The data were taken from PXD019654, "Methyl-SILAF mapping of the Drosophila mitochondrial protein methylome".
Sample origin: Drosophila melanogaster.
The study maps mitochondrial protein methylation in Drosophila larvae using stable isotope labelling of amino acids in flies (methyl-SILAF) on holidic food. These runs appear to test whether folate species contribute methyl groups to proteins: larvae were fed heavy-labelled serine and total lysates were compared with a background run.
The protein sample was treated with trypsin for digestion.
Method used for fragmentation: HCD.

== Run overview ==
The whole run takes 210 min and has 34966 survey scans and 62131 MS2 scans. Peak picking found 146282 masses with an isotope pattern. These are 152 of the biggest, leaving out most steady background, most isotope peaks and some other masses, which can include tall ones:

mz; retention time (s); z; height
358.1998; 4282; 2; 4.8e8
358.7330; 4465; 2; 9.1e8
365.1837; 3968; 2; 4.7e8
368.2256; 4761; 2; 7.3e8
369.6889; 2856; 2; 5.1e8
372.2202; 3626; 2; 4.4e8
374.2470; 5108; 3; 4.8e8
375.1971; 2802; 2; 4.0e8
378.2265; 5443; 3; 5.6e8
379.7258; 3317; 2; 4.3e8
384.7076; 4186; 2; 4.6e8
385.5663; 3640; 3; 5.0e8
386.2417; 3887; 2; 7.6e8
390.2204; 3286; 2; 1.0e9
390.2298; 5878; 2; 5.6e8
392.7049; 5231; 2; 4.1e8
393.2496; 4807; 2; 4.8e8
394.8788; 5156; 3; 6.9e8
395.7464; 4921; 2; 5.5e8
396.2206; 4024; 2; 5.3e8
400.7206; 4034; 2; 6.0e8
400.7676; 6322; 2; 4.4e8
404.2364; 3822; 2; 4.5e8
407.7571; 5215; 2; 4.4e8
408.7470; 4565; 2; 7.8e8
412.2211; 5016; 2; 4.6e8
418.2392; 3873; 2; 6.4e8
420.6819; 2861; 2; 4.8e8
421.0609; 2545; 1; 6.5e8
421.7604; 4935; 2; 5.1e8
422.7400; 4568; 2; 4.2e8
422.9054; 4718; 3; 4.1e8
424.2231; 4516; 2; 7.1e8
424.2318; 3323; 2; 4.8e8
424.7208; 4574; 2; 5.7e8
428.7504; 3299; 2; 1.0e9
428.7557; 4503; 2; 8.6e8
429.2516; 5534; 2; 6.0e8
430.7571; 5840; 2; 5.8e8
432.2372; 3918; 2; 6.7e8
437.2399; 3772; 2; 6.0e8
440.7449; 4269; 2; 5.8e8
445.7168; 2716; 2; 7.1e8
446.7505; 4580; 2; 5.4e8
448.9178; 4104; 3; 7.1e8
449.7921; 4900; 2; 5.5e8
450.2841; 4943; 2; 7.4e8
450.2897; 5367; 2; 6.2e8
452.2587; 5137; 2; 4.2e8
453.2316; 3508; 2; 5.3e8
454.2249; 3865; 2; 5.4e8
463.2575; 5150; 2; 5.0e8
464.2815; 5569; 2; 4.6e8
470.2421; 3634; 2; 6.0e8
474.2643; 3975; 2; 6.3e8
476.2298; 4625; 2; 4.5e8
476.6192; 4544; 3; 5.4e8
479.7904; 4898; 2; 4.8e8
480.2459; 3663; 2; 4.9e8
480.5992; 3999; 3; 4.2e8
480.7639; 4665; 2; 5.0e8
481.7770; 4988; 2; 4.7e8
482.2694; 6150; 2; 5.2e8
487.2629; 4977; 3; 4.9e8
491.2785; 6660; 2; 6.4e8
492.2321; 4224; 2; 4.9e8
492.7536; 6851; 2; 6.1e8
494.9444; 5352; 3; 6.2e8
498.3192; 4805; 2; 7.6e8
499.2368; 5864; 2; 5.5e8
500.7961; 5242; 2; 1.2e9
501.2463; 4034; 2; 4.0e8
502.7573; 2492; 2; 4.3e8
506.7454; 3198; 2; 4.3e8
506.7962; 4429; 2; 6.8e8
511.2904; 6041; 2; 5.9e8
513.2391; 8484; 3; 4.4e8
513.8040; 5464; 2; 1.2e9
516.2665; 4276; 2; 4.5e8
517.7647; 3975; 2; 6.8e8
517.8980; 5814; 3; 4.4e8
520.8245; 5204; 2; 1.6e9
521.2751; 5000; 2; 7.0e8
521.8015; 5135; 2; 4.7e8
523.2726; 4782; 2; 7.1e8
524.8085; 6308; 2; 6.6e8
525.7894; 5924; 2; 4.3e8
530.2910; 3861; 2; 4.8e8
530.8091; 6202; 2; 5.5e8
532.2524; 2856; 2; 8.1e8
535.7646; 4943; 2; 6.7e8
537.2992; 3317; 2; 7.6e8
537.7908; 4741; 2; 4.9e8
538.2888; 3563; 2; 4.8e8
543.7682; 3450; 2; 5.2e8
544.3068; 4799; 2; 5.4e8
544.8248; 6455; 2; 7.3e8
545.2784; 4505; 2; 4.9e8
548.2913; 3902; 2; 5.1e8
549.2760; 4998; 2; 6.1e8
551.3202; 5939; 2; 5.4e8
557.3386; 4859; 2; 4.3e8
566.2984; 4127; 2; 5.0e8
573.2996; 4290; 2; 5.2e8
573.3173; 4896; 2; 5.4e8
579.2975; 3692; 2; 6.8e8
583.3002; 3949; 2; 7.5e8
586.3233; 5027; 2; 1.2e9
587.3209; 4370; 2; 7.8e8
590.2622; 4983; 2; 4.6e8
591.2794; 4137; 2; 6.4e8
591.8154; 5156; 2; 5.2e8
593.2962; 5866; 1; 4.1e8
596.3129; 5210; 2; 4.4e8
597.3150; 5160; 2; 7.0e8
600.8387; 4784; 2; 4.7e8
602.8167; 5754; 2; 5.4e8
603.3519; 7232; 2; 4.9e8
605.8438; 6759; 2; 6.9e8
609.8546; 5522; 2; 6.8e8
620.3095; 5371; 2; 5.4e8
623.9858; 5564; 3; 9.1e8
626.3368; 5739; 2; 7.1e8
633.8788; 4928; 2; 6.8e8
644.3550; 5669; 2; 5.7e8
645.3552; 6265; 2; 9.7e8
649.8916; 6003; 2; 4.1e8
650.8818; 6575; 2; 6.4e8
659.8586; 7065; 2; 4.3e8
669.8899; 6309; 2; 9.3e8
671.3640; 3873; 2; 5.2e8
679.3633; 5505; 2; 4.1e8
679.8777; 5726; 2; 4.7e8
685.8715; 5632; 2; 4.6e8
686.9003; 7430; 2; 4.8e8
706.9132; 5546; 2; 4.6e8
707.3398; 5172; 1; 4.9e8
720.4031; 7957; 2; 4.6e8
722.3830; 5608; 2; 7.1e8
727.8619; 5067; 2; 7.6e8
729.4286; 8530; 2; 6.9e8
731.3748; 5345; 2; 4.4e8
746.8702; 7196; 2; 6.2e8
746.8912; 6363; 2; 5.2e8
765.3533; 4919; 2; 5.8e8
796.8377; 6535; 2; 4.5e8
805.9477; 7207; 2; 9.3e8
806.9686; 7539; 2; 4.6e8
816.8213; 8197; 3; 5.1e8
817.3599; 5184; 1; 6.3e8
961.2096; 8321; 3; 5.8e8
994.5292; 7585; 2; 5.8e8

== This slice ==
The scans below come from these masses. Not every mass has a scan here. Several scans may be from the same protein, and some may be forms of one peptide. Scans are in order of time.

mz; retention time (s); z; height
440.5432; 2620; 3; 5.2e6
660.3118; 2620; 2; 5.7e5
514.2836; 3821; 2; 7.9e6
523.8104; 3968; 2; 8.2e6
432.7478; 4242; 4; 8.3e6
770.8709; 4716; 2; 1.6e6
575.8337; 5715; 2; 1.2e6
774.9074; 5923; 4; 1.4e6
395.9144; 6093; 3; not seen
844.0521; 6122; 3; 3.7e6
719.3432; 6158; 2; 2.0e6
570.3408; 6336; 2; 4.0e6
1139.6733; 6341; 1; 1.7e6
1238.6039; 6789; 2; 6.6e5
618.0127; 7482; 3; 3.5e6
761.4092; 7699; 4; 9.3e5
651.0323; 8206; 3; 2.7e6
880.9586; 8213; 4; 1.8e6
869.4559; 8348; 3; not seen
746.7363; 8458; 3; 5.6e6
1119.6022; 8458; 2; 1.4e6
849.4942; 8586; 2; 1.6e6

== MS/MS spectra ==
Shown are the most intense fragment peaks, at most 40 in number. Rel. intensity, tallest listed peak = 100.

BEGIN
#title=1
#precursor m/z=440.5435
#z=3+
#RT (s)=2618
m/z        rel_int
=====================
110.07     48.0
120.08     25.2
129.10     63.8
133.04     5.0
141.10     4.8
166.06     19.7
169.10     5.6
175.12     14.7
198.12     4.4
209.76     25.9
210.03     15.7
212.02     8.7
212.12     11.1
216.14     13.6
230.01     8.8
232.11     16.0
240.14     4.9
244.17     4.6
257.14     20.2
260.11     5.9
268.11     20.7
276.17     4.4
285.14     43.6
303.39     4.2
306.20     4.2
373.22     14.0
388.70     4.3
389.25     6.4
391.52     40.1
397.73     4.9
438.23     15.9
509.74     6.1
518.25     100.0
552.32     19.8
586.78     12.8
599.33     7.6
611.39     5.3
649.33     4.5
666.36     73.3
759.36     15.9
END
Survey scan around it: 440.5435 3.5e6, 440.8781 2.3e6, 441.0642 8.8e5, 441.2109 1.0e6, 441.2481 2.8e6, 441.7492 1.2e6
ID: FHC[+57.0215]VC[+57.0215]SRPTR
Posterior probability: 0.99
Labelled peaks:
  175.12 y1
  276.17 y2
  373.22 y3
  388.70 y6^2
  438.23 y7^2
  518.25 y8^2
  586.78 y9^2
  391.52 y9^3
  285.14 b2
  599.33 y5-NH3
  759.36 y6-NH3
  509.74 y8-NH3^2
  257.14 a2
  232.11 int C[+57.0215]V-CO
  260.11 int C[+57.0215]V
  110.07 immonium H
  120.08 immonium F
  133.04 immonium C(cam)

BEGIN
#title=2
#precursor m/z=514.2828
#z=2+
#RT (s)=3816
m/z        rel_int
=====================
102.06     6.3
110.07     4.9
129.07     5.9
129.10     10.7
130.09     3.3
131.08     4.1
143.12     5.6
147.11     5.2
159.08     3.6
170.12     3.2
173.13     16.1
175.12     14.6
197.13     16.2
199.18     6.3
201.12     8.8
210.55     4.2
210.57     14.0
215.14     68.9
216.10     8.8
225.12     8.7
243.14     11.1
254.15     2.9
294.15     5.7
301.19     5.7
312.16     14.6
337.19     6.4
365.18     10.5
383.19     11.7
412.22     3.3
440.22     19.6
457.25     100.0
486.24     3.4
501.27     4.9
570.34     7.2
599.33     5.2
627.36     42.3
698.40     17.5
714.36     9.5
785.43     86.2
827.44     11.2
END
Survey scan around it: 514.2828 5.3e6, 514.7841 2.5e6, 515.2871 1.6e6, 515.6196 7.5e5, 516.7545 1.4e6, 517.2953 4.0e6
ID: EISAGIPANR
Posterior probability: 0.99
Labelled peaks:
  175.12 y1
  457.25 y4
  570.34 y5
  627.36 y6
  698.40 y7
  785.43 y8
  243.14 b2
  225.12 b2-H2O
  312.16 b3-H2O
  383.19 b4-H2O
  440.22 b5-H2O
  102.06 a1
  215.14 a2
  129.07 int AG
  131.08 int SA-CO
  159.08 int SA
  173.13 int IS-CO
  201.12 int IS
  216.10 int SAG

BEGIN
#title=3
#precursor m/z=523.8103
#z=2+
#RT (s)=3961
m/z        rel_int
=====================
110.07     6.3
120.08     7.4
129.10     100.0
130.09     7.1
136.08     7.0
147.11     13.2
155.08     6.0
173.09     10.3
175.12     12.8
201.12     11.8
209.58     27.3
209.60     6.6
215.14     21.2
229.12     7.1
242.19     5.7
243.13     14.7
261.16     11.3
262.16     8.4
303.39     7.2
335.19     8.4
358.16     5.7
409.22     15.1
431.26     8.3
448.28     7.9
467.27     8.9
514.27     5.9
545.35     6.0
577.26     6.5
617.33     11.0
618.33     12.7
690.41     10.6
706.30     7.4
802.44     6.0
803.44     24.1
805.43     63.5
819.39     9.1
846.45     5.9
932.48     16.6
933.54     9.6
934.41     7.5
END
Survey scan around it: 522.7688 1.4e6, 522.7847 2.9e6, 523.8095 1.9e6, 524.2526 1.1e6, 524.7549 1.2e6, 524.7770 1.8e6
ID: IKDLELSTK
Posterior probability: 0.99
Labelled peaks:
  147.11 y1
  335.19 y3
  448.28 y4
  690.41 y6
  805.43 y7
  467.27 y8^2
  242.19 b2
  129.10 y1-H2O
  130.09 y1-NH3
  358.16 int DLE

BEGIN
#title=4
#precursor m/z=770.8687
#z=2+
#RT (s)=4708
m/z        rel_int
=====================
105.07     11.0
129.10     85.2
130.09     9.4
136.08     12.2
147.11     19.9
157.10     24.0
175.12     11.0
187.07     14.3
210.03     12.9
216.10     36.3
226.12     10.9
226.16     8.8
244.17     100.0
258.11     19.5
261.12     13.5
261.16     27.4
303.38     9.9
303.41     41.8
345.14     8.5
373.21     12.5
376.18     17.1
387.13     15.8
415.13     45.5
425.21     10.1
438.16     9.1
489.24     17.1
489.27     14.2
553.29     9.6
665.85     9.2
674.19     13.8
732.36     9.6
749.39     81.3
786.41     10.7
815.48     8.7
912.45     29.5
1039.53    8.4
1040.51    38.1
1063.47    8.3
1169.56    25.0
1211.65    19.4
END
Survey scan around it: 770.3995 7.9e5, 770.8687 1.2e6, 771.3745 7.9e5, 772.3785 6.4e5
ID: GVSQEGAYPYIDNK
Posterior probability: 0.99
Labelled peaks:
  147.11 y1
  261.16 y2
  376.18 y3
  489.27 y4
  749.39 y6
  912.45 y7
  1040.51 y9
  1169.56 y10
  157.10 b2
  130.09 y1-NH3
  732.36 y6-NH3
  226.12 b3-H2O
  129.10 a2
  187.07 int EG
  216.10 int SQ
  258.11 int QE
  261.12 int YP
  345.14 int SQE
  489.24 int PYID
  136.08 immonium Y

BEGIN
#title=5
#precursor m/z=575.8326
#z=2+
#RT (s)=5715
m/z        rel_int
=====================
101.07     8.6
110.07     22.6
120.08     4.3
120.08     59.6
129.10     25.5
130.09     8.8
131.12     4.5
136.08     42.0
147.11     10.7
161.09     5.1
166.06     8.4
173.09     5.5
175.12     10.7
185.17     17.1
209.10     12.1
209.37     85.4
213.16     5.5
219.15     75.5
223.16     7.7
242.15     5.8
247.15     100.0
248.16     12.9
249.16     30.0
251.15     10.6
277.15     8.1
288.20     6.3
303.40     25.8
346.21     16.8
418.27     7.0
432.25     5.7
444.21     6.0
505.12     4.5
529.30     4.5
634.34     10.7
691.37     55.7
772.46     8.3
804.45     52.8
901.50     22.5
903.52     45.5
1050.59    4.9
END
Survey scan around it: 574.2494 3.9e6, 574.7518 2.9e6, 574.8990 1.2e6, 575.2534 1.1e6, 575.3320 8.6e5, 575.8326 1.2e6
ID: VFVIGSEGITK via the M+1 peak
Posterior probability: 0.99
Labelled peaks:
  147.11 y1
  248.16 y2
  418.27 y4
  634.34 y6
  691.37 y7
  804.45 y8
  903.52 y9
  1050.59 y10
  247.15 b2
  346.21 b3
  129.10 y1-H2O
  130.09 y1-NH3
  529.30 y5-H2O
  219.15 a2
  185.17 int VI-CO
  213.16 int VI
  120.08 immonium F

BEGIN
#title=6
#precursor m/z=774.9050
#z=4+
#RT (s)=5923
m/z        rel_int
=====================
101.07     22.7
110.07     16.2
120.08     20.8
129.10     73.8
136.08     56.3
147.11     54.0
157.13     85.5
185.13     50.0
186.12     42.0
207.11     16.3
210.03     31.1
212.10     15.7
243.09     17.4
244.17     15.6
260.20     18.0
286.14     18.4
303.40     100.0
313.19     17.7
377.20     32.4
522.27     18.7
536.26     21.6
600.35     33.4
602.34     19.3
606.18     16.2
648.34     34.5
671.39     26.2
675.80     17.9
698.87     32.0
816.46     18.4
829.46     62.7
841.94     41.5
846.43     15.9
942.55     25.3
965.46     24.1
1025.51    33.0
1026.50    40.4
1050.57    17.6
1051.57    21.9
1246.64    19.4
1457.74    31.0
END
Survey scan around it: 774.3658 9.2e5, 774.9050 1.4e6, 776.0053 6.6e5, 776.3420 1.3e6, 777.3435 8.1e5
ID: AIQTC[+57.0215]AERDPVVIGKPNPAIC[+57.0215]ESLVTEK via the M+1 peak
Posterior probability: 0.85
Labelled peaks:
  147.11 y1
  377.20 y3
  965.46 y8
  1246.64 y11
  1457.74 y13
  185.13 b2
  313.19 b3
  129.10 y1-H2O
  157.13 a2
  101.07 immonium Q

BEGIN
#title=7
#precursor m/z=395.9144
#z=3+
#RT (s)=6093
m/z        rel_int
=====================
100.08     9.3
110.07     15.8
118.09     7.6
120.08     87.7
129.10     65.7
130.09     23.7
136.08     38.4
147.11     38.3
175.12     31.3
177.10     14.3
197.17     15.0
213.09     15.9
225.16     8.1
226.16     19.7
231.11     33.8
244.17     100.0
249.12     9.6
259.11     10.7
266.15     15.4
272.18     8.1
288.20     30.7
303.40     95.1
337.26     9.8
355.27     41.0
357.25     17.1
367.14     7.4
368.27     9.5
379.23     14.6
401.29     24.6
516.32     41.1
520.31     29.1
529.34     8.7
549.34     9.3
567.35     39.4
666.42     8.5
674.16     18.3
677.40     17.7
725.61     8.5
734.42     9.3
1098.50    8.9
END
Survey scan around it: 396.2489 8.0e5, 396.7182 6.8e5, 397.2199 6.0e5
ID: KLIPDVYLPK
Posterior probability: 0.99
Labelled peaks:
  147.11 y1
  244.17 y2
  357.25 y3
  520.31 y4
  734.42 y6
  355.27 b3
  567.35 b5
  666.42 b6
  129.10 y1-H2O
  130.09 y1-NH3
  226.16 y2-H2O
  225.16 b2-NH3
  337.26 b3-H2O
  549.34 b5-H2O
  136.08 immonium Y

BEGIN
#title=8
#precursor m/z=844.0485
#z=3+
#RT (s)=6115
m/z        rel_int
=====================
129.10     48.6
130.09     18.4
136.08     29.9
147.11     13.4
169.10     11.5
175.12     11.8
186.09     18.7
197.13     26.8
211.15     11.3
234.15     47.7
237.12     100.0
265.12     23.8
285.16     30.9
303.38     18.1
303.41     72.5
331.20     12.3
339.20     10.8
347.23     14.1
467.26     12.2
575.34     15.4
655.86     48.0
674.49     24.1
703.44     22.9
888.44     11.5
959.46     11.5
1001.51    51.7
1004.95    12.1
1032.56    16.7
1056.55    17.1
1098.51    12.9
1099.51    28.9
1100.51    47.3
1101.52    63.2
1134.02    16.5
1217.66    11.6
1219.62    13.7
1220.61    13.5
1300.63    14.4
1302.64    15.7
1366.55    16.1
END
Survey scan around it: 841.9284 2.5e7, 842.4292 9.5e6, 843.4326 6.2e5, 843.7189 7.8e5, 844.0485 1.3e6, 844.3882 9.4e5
ID: TYSGLSHSSSDDEMDDVKDIISK via the M+1 peak
Posterior probability: 0.90
Labelled peaks:
  147.11 y1
  234.15 y2
  347.23 y3
  575.34 y5
  703.44 y6
  1032.56 y9
  265.12 b2
  1366.55 b13
  129.10 y1-H2O
  130.09 y1-NH3
  237.12 a2
  136.08 immonium Y

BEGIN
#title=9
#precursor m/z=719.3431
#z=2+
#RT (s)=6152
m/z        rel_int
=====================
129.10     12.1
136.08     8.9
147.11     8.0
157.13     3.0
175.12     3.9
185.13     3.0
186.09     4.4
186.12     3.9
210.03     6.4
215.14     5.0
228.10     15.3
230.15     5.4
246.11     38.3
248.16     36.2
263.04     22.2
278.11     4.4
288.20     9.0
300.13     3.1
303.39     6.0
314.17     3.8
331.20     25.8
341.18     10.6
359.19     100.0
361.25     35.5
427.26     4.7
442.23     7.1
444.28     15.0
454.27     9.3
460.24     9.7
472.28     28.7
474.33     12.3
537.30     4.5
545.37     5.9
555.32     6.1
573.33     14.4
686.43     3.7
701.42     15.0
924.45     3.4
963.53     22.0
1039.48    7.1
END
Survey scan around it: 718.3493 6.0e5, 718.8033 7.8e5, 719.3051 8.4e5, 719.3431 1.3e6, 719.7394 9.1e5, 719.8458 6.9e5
ID: ANNVDFMDAEALK
Posterior probability: 0.90
Labelled peaks:
  147.11 y1
  924.45 y8
  1039.48 y9
  186.09 b2
  300.13 b3
  129.10 y1-H2O

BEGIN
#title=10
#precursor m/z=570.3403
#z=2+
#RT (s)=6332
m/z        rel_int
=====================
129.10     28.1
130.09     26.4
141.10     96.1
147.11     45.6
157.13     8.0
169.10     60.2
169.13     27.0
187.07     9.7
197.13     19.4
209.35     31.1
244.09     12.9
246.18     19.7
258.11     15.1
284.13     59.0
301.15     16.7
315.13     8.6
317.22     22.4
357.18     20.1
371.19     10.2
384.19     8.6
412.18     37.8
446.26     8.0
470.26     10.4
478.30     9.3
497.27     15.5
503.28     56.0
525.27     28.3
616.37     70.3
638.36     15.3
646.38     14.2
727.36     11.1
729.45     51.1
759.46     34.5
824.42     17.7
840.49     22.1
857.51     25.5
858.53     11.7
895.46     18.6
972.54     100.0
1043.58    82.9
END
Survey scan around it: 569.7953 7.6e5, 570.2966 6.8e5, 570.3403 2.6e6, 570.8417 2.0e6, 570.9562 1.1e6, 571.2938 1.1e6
ID: [+42.0106]-AAPVIVEATVK
Posterior probability: 0.90
Labelled peaks:
  147.11 y1
  246.18 y2
  646.38 y6
  759.46 y7
  858.53 y8
  478.30 y9^2
  129.10 y1-H2O
  130.09 y1-NH3

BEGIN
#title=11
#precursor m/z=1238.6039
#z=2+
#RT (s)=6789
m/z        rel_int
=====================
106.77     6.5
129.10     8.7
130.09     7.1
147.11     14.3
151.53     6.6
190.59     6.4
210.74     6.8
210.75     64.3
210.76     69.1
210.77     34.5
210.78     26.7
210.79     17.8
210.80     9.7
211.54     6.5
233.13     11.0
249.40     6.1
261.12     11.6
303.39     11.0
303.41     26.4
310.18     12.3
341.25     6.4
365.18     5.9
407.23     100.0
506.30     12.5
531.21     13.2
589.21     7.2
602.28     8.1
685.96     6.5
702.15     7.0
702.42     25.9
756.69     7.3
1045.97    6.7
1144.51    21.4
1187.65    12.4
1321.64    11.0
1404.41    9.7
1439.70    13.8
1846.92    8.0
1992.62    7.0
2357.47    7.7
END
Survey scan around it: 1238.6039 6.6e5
ID: VNSDDVPIFQAHGDYDPVVPYK via the M+1 peak
Posterior probability: 0.85
Labelled peaks:
  147.11 y1
  310.18 y2
  407.23 y3
  506.30 y4
  702.42 y6
  531.21 b5
  129.10 y1-H2O
  130.09 y1-NH3

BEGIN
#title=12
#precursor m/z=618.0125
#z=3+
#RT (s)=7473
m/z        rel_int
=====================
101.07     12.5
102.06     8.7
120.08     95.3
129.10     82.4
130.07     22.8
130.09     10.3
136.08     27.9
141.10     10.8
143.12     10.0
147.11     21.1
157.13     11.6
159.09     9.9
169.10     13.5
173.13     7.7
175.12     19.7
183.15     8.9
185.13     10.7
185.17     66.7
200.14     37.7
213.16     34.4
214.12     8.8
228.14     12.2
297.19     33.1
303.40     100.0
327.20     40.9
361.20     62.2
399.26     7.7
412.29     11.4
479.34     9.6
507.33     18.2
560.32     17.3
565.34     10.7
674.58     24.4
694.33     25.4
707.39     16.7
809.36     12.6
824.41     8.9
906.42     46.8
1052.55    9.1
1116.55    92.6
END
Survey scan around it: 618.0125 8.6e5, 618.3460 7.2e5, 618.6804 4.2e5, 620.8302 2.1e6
ID: LVNLPAKPIPDAFDWR
Posterior probability: 0.99
Labelled peaks:
  175.12 y1
  361.20 y2
  694.33 y5
  809.36 y6
  906.42 y7
  1116.55 y9
  213.16 b2
  327.20 b3
  185.17 a2
  141.10 int PA-CO
  169.10 int PA
  200.14 int AK
  214.12 int VN
  228.14 int NL
  297.19 int PAK
  507.33 int PAKPI
  120.08 immonium F
  159.09 immonium W

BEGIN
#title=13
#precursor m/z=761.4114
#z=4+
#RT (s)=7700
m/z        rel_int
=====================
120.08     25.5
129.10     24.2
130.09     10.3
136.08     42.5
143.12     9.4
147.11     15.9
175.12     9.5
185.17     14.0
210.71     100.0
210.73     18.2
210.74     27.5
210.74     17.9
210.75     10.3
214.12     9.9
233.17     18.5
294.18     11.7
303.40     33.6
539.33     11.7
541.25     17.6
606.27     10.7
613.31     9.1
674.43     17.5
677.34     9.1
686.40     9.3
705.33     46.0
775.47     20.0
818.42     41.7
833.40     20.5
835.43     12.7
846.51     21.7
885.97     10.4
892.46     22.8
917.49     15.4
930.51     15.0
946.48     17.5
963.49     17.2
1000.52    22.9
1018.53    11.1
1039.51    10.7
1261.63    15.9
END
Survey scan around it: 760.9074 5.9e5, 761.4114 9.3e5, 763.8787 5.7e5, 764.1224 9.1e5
ID: unknown

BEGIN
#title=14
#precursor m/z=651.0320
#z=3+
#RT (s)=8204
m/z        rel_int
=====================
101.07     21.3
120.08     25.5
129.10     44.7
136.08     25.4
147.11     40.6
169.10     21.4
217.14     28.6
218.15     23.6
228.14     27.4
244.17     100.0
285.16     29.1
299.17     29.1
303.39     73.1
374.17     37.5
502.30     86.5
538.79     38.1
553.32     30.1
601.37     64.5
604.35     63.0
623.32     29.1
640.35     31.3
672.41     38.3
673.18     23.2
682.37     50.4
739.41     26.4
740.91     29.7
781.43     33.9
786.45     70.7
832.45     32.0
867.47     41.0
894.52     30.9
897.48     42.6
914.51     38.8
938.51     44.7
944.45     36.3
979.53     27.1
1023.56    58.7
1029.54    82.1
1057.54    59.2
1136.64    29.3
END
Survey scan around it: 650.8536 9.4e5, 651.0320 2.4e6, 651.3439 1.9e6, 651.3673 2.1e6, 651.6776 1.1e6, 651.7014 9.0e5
ID: VGGALQNVAGAVQNAVGNIAK
Posterior probability: 0.99
Labelled peaks:
  147.11 y1
  218.15 y2
  502.30 y5
  601.37 y6
  672.41 y7
  786.45 y8
  914.51 y9
  285.16 b4
  640.35 b7
  739.41 b8
  867.47 b10
  938.51 b11
  897.48 y9-NH3
  623.32 b7-NH3
  129.10 a2
  228.14 int VAG
  299.17 int AVQ
  101.07 immonium Q

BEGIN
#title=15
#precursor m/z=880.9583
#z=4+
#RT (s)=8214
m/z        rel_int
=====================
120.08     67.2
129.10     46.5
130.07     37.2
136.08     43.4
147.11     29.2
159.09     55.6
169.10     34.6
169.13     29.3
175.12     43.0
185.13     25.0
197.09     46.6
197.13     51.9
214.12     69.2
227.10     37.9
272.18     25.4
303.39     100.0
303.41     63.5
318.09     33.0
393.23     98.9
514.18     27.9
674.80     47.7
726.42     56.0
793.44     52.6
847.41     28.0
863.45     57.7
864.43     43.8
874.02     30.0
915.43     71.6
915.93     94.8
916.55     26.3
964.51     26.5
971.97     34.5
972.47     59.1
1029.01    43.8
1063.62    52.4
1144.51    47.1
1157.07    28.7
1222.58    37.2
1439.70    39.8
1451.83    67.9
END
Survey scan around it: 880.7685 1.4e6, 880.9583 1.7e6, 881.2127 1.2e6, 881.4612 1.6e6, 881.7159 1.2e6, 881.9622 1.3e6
ID: VNSDDVPIFQAHGDYDPVVPYKFGQLSASLLK via the M+1 peak
Posterior probability: 0.60
Labelled peaks:
  147.11 y1
  916.55 y9
  1063.62 y10
  1451.83 y13
  726.42 y13^2
  874.02 y16^2
  214.12 b2
  129.10 y1-H2O
  197.09 b2-NH3
  514.18 b5-NH3
  318.09 int SDD
  120.08 immonium F
  136.08 immonium Y

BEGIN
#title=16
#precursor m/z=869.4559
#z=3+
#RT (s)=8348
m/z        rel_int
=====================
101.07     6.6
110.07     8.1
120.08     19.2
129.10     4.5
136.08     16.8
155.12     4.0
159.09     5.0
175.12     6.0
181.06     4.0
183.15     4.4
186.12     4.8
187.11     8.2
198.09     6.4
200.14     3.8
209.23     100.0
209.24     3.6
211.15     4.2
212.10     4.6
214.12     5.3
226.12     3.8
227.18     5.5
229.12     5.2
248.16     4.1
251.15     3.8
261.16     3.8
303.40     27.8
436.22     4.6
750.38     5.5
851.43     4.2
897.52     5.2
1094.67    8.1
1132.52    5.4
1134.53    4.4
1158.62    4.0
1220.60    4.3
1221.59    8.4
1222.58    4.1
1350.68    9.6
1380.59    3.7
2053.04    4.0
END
ID: unidentified

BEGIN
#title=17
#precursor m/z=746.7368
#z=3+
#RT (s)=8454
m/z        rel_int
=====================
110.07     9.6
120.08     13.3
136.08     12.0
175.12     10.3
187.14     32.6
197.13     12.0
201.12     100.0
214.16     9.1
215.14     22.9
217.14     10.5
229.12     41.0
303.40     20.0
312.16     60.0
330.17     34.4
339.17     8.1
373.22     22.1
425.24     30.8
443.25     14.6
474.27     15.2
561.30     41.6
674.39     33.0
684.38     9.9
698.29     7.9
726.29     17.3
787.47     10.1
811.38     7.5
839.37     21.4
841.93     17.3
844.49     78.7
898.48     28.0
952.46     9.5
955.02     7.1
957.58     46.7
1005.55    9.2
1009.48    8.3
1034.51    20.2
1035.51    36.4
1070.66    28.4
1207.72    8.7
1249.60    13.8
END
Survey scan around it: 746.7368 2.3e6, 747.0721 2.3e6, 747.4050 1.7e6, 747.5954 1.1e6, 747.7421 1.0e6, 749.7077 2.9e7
ID: DITILEADC[+57.0215]HLLGLLSTPTR
Posterior probability: 0.99
Labelled peaks:
  175.12 y1
  373.22 y3
  474.27 y4
  561.30 y5
  674.39 y6
  787.47 y7
  844.49 y8
  957.58 y9
  1070.66 y10
  1207.72 y11
  684.38 y12^2
  841.93 y15^2
  898.48 y16^2
  955.02 y17^2
  1005.55 y18^2
  229.12 b2
  330.17 b3
  443.25 b4
  312.16 b3-H2O
  425.24 b4-H2O
  201.12 a2
  187.14 int IT-CO
  197.13 int IT-H2O
  215.14 int IT
  110.07 immonium H

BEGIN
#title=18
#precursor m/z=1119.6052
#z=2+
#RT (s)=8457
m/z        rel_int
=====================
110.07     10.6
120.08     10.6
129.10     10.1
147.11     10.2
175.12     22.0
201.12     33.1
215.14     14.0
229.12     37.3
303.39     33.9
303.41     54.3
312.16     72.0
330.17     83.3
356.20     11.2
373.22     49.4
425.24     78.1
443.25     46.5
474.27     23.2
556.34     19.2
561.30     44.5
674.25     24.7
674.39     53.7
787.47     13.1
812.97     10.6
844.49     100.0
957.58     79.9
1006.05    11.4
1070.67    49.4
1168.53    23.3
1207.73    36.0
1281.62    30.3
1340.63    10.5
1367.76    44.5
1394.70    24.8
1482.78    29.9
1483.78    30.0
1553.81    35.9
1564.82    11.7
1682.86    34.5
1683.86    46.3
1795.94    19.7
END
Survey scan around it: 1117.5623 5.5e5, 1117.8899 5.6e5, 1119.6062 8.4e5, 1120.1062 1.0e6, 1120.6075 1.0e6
Same neutral mass as scan 17, at another charge and at about the same time. Recurring here: scan 17's y4, y5, y6, y7, y8, y9, y10 and y11.
ID: DITILEADC[+57.0215]HLLGLLSTPTR
Posterior probability: 0.90
Labelled peaks:
  175.12 y1
  373.22 y3
  474.27 y4
  561.30 y5
  674.39 y6
  787.47 y7
  844.49 y8
  957.58 y9
  1070.67 y10
  1207.73 y11
  1367.76 y12
  1482.78 y13
  1553.81 y14
  1682.86 y15
  1795.94 y16
  229.12 b2
  330.17 b3
  443.25 b4
  556.34 b5
  1168.53 b10
  1281.62 b11
  1394.70 b12
  1564.82 b14
  356.20 y3-NH3
  312.16 b3-H2O
  425.24 b4-H2O
  201.12 a2
  215.14 int IT
  110.07 immonium H
  1483.78 y13 isotope
  1683.86 y15 isotope

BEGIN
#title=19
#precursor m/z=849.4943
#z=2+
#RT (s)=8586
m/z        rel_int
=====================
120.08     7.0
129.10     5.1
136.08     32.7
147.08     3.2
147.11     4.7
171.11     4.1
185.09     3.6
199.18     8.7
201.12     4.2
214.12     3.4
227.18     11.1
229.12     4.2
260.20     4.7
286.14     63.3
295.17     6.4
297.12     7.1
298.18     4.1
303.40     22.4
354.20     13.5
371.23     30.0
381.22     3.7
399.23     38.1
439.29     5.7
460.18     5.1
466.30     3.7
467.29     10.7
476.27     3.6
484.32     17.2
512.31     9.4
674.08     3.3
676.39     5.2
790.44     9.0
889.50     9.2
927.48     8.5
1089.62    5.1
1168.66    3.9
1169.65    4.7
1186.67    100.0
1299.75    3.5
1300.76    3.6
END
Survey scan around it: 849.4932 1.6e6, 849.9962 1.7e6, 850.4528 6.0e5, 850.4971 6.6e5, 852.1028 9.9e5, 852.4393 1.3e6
ID: LGDLLPSIVNSLTDLK
Posterior probability: 0.99
Labelled peaks:
  147.11 y1
  260.20 y2
  476.27 y4
  676.39 y6
  790.44 y7
  889.50 y8
  1089.62 y10
  1186.67 y11
  1299.75 y12
  171.11 b2
  286.14 b3
  399.23 b4
  512.31 b5
  129.10 y1-H2O
  1168.66 y11-H2O
  1169.65 y11-NH3
  381.22 b4-H2O
  371.23 a4
  484.32 a5
  185.09 int PS
  199.18 int LL-CO
  201.12 int SI
  214.12 int VN
  227.18 int LL
  229.12 int DL
  298.18 int LPS
  1300.76 y12 isotope

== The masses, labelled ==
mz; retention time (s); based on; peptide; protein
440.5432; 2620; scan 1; FHC[+57.0215]VC[+57.0215]SRPTR; mRpS28
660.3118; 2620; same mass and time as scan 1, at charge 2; FHC[+57.0215]VC[+57.0215]SRPTR; mRpS28
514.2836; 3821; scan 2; EISAGIPANR; palmitoyl-protein hydrolase (C0PV64)
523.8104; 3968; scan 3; IKDLELSTK; mRpS28
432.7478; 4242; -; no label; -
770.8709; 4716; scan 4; GVSQEGAYPYIDNK; CtsK2
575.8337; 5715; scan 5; VFVIGSEGITK via the M+1 peak; FI11325p (Q9VVL5)
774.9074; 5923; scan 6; AIQTC[+57.0215]AERDPVVIGKPNPAIC[+57.0215]ESLVTEK via the M+1 peak; FI11325p (Q9VVL5)
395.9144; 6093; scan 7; KLIPDVYLPK; FI11325p (Q9VVL5)
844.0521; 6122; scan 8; TYSGLSHSSSDDEMDDVKDIISK via the M+1 peak; palmitoyl-protein hydrolase (C0PV64)
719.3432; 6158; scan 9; ANNVDFMDAEALK; RpL10Ab
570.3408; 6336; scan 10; [+42.0106]-AAPVIVEATVK; palmitoyl-protein hydrolase (C0PV64)
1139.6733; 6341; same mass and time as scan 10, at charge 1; [+42.0106]-AAPVIVEATVK; palmitoyl-protein hydrolase (C0PV64)
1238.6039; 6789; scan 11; VNSDDVPIFQAHGDYDPVVPYK via the M+1 peak; palmitoyl-protein hydrolase (C0PV64)
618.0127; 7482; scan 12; LVNLPAKPIPDAFDWR; CtsK2
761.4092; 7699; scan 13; no label; -
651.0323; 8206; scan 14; VGGALQNVAGAVQNAVGNIAK; CtsK2
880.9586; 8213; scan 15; VNSDDVPIFQAHGDYDPVVPYKFGQLSASLLK via the M+1 peak (uncertain); palmitoyl-protein hydrolase (C0PV64), if the peptide is right
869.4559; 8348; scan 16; no label; -
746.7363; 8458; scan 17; DITILEADC[+57.0215]HLLGLLSTPTR; mRpS28
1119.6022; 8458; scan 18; DITILEADC[+57.0215]HLLGLLSTPTR; mRpS28
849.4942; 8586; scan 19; LGDLLPSIVNSLTDLK; FI11325p (Q9VVL5)

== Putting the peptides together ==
- Scans 1, 3, 17 and 18: 3 peptides of RH13070p (mRpS28, Q8SX15). These scans cover residues 122-131, 146-154 and 161-180 of its 194 residues.
- Scans 2, 8, 10 and 11: 4 peptides of palmitoyl-protein hydrolase (CG18815-RA, C0PV64). These scans cover residues 2-12, 96-105, 150-171 and 191-213 of its 279 residues. Scan 15 may belong here too.
- Scans 4, 12 and 14: 3 peptides of RH39096p (CtsK2, A1ZAU4). These scans cover residues 78-98, 195-210 and 287-300 of its 420 residues.
- Scans 5, 6, 7 and 19: 4 peptides of FI11325p (Dmel\CG5567, Q9VVL5). These scans cover residues 124-134, 224-251 and 305-330 of its 330 residues.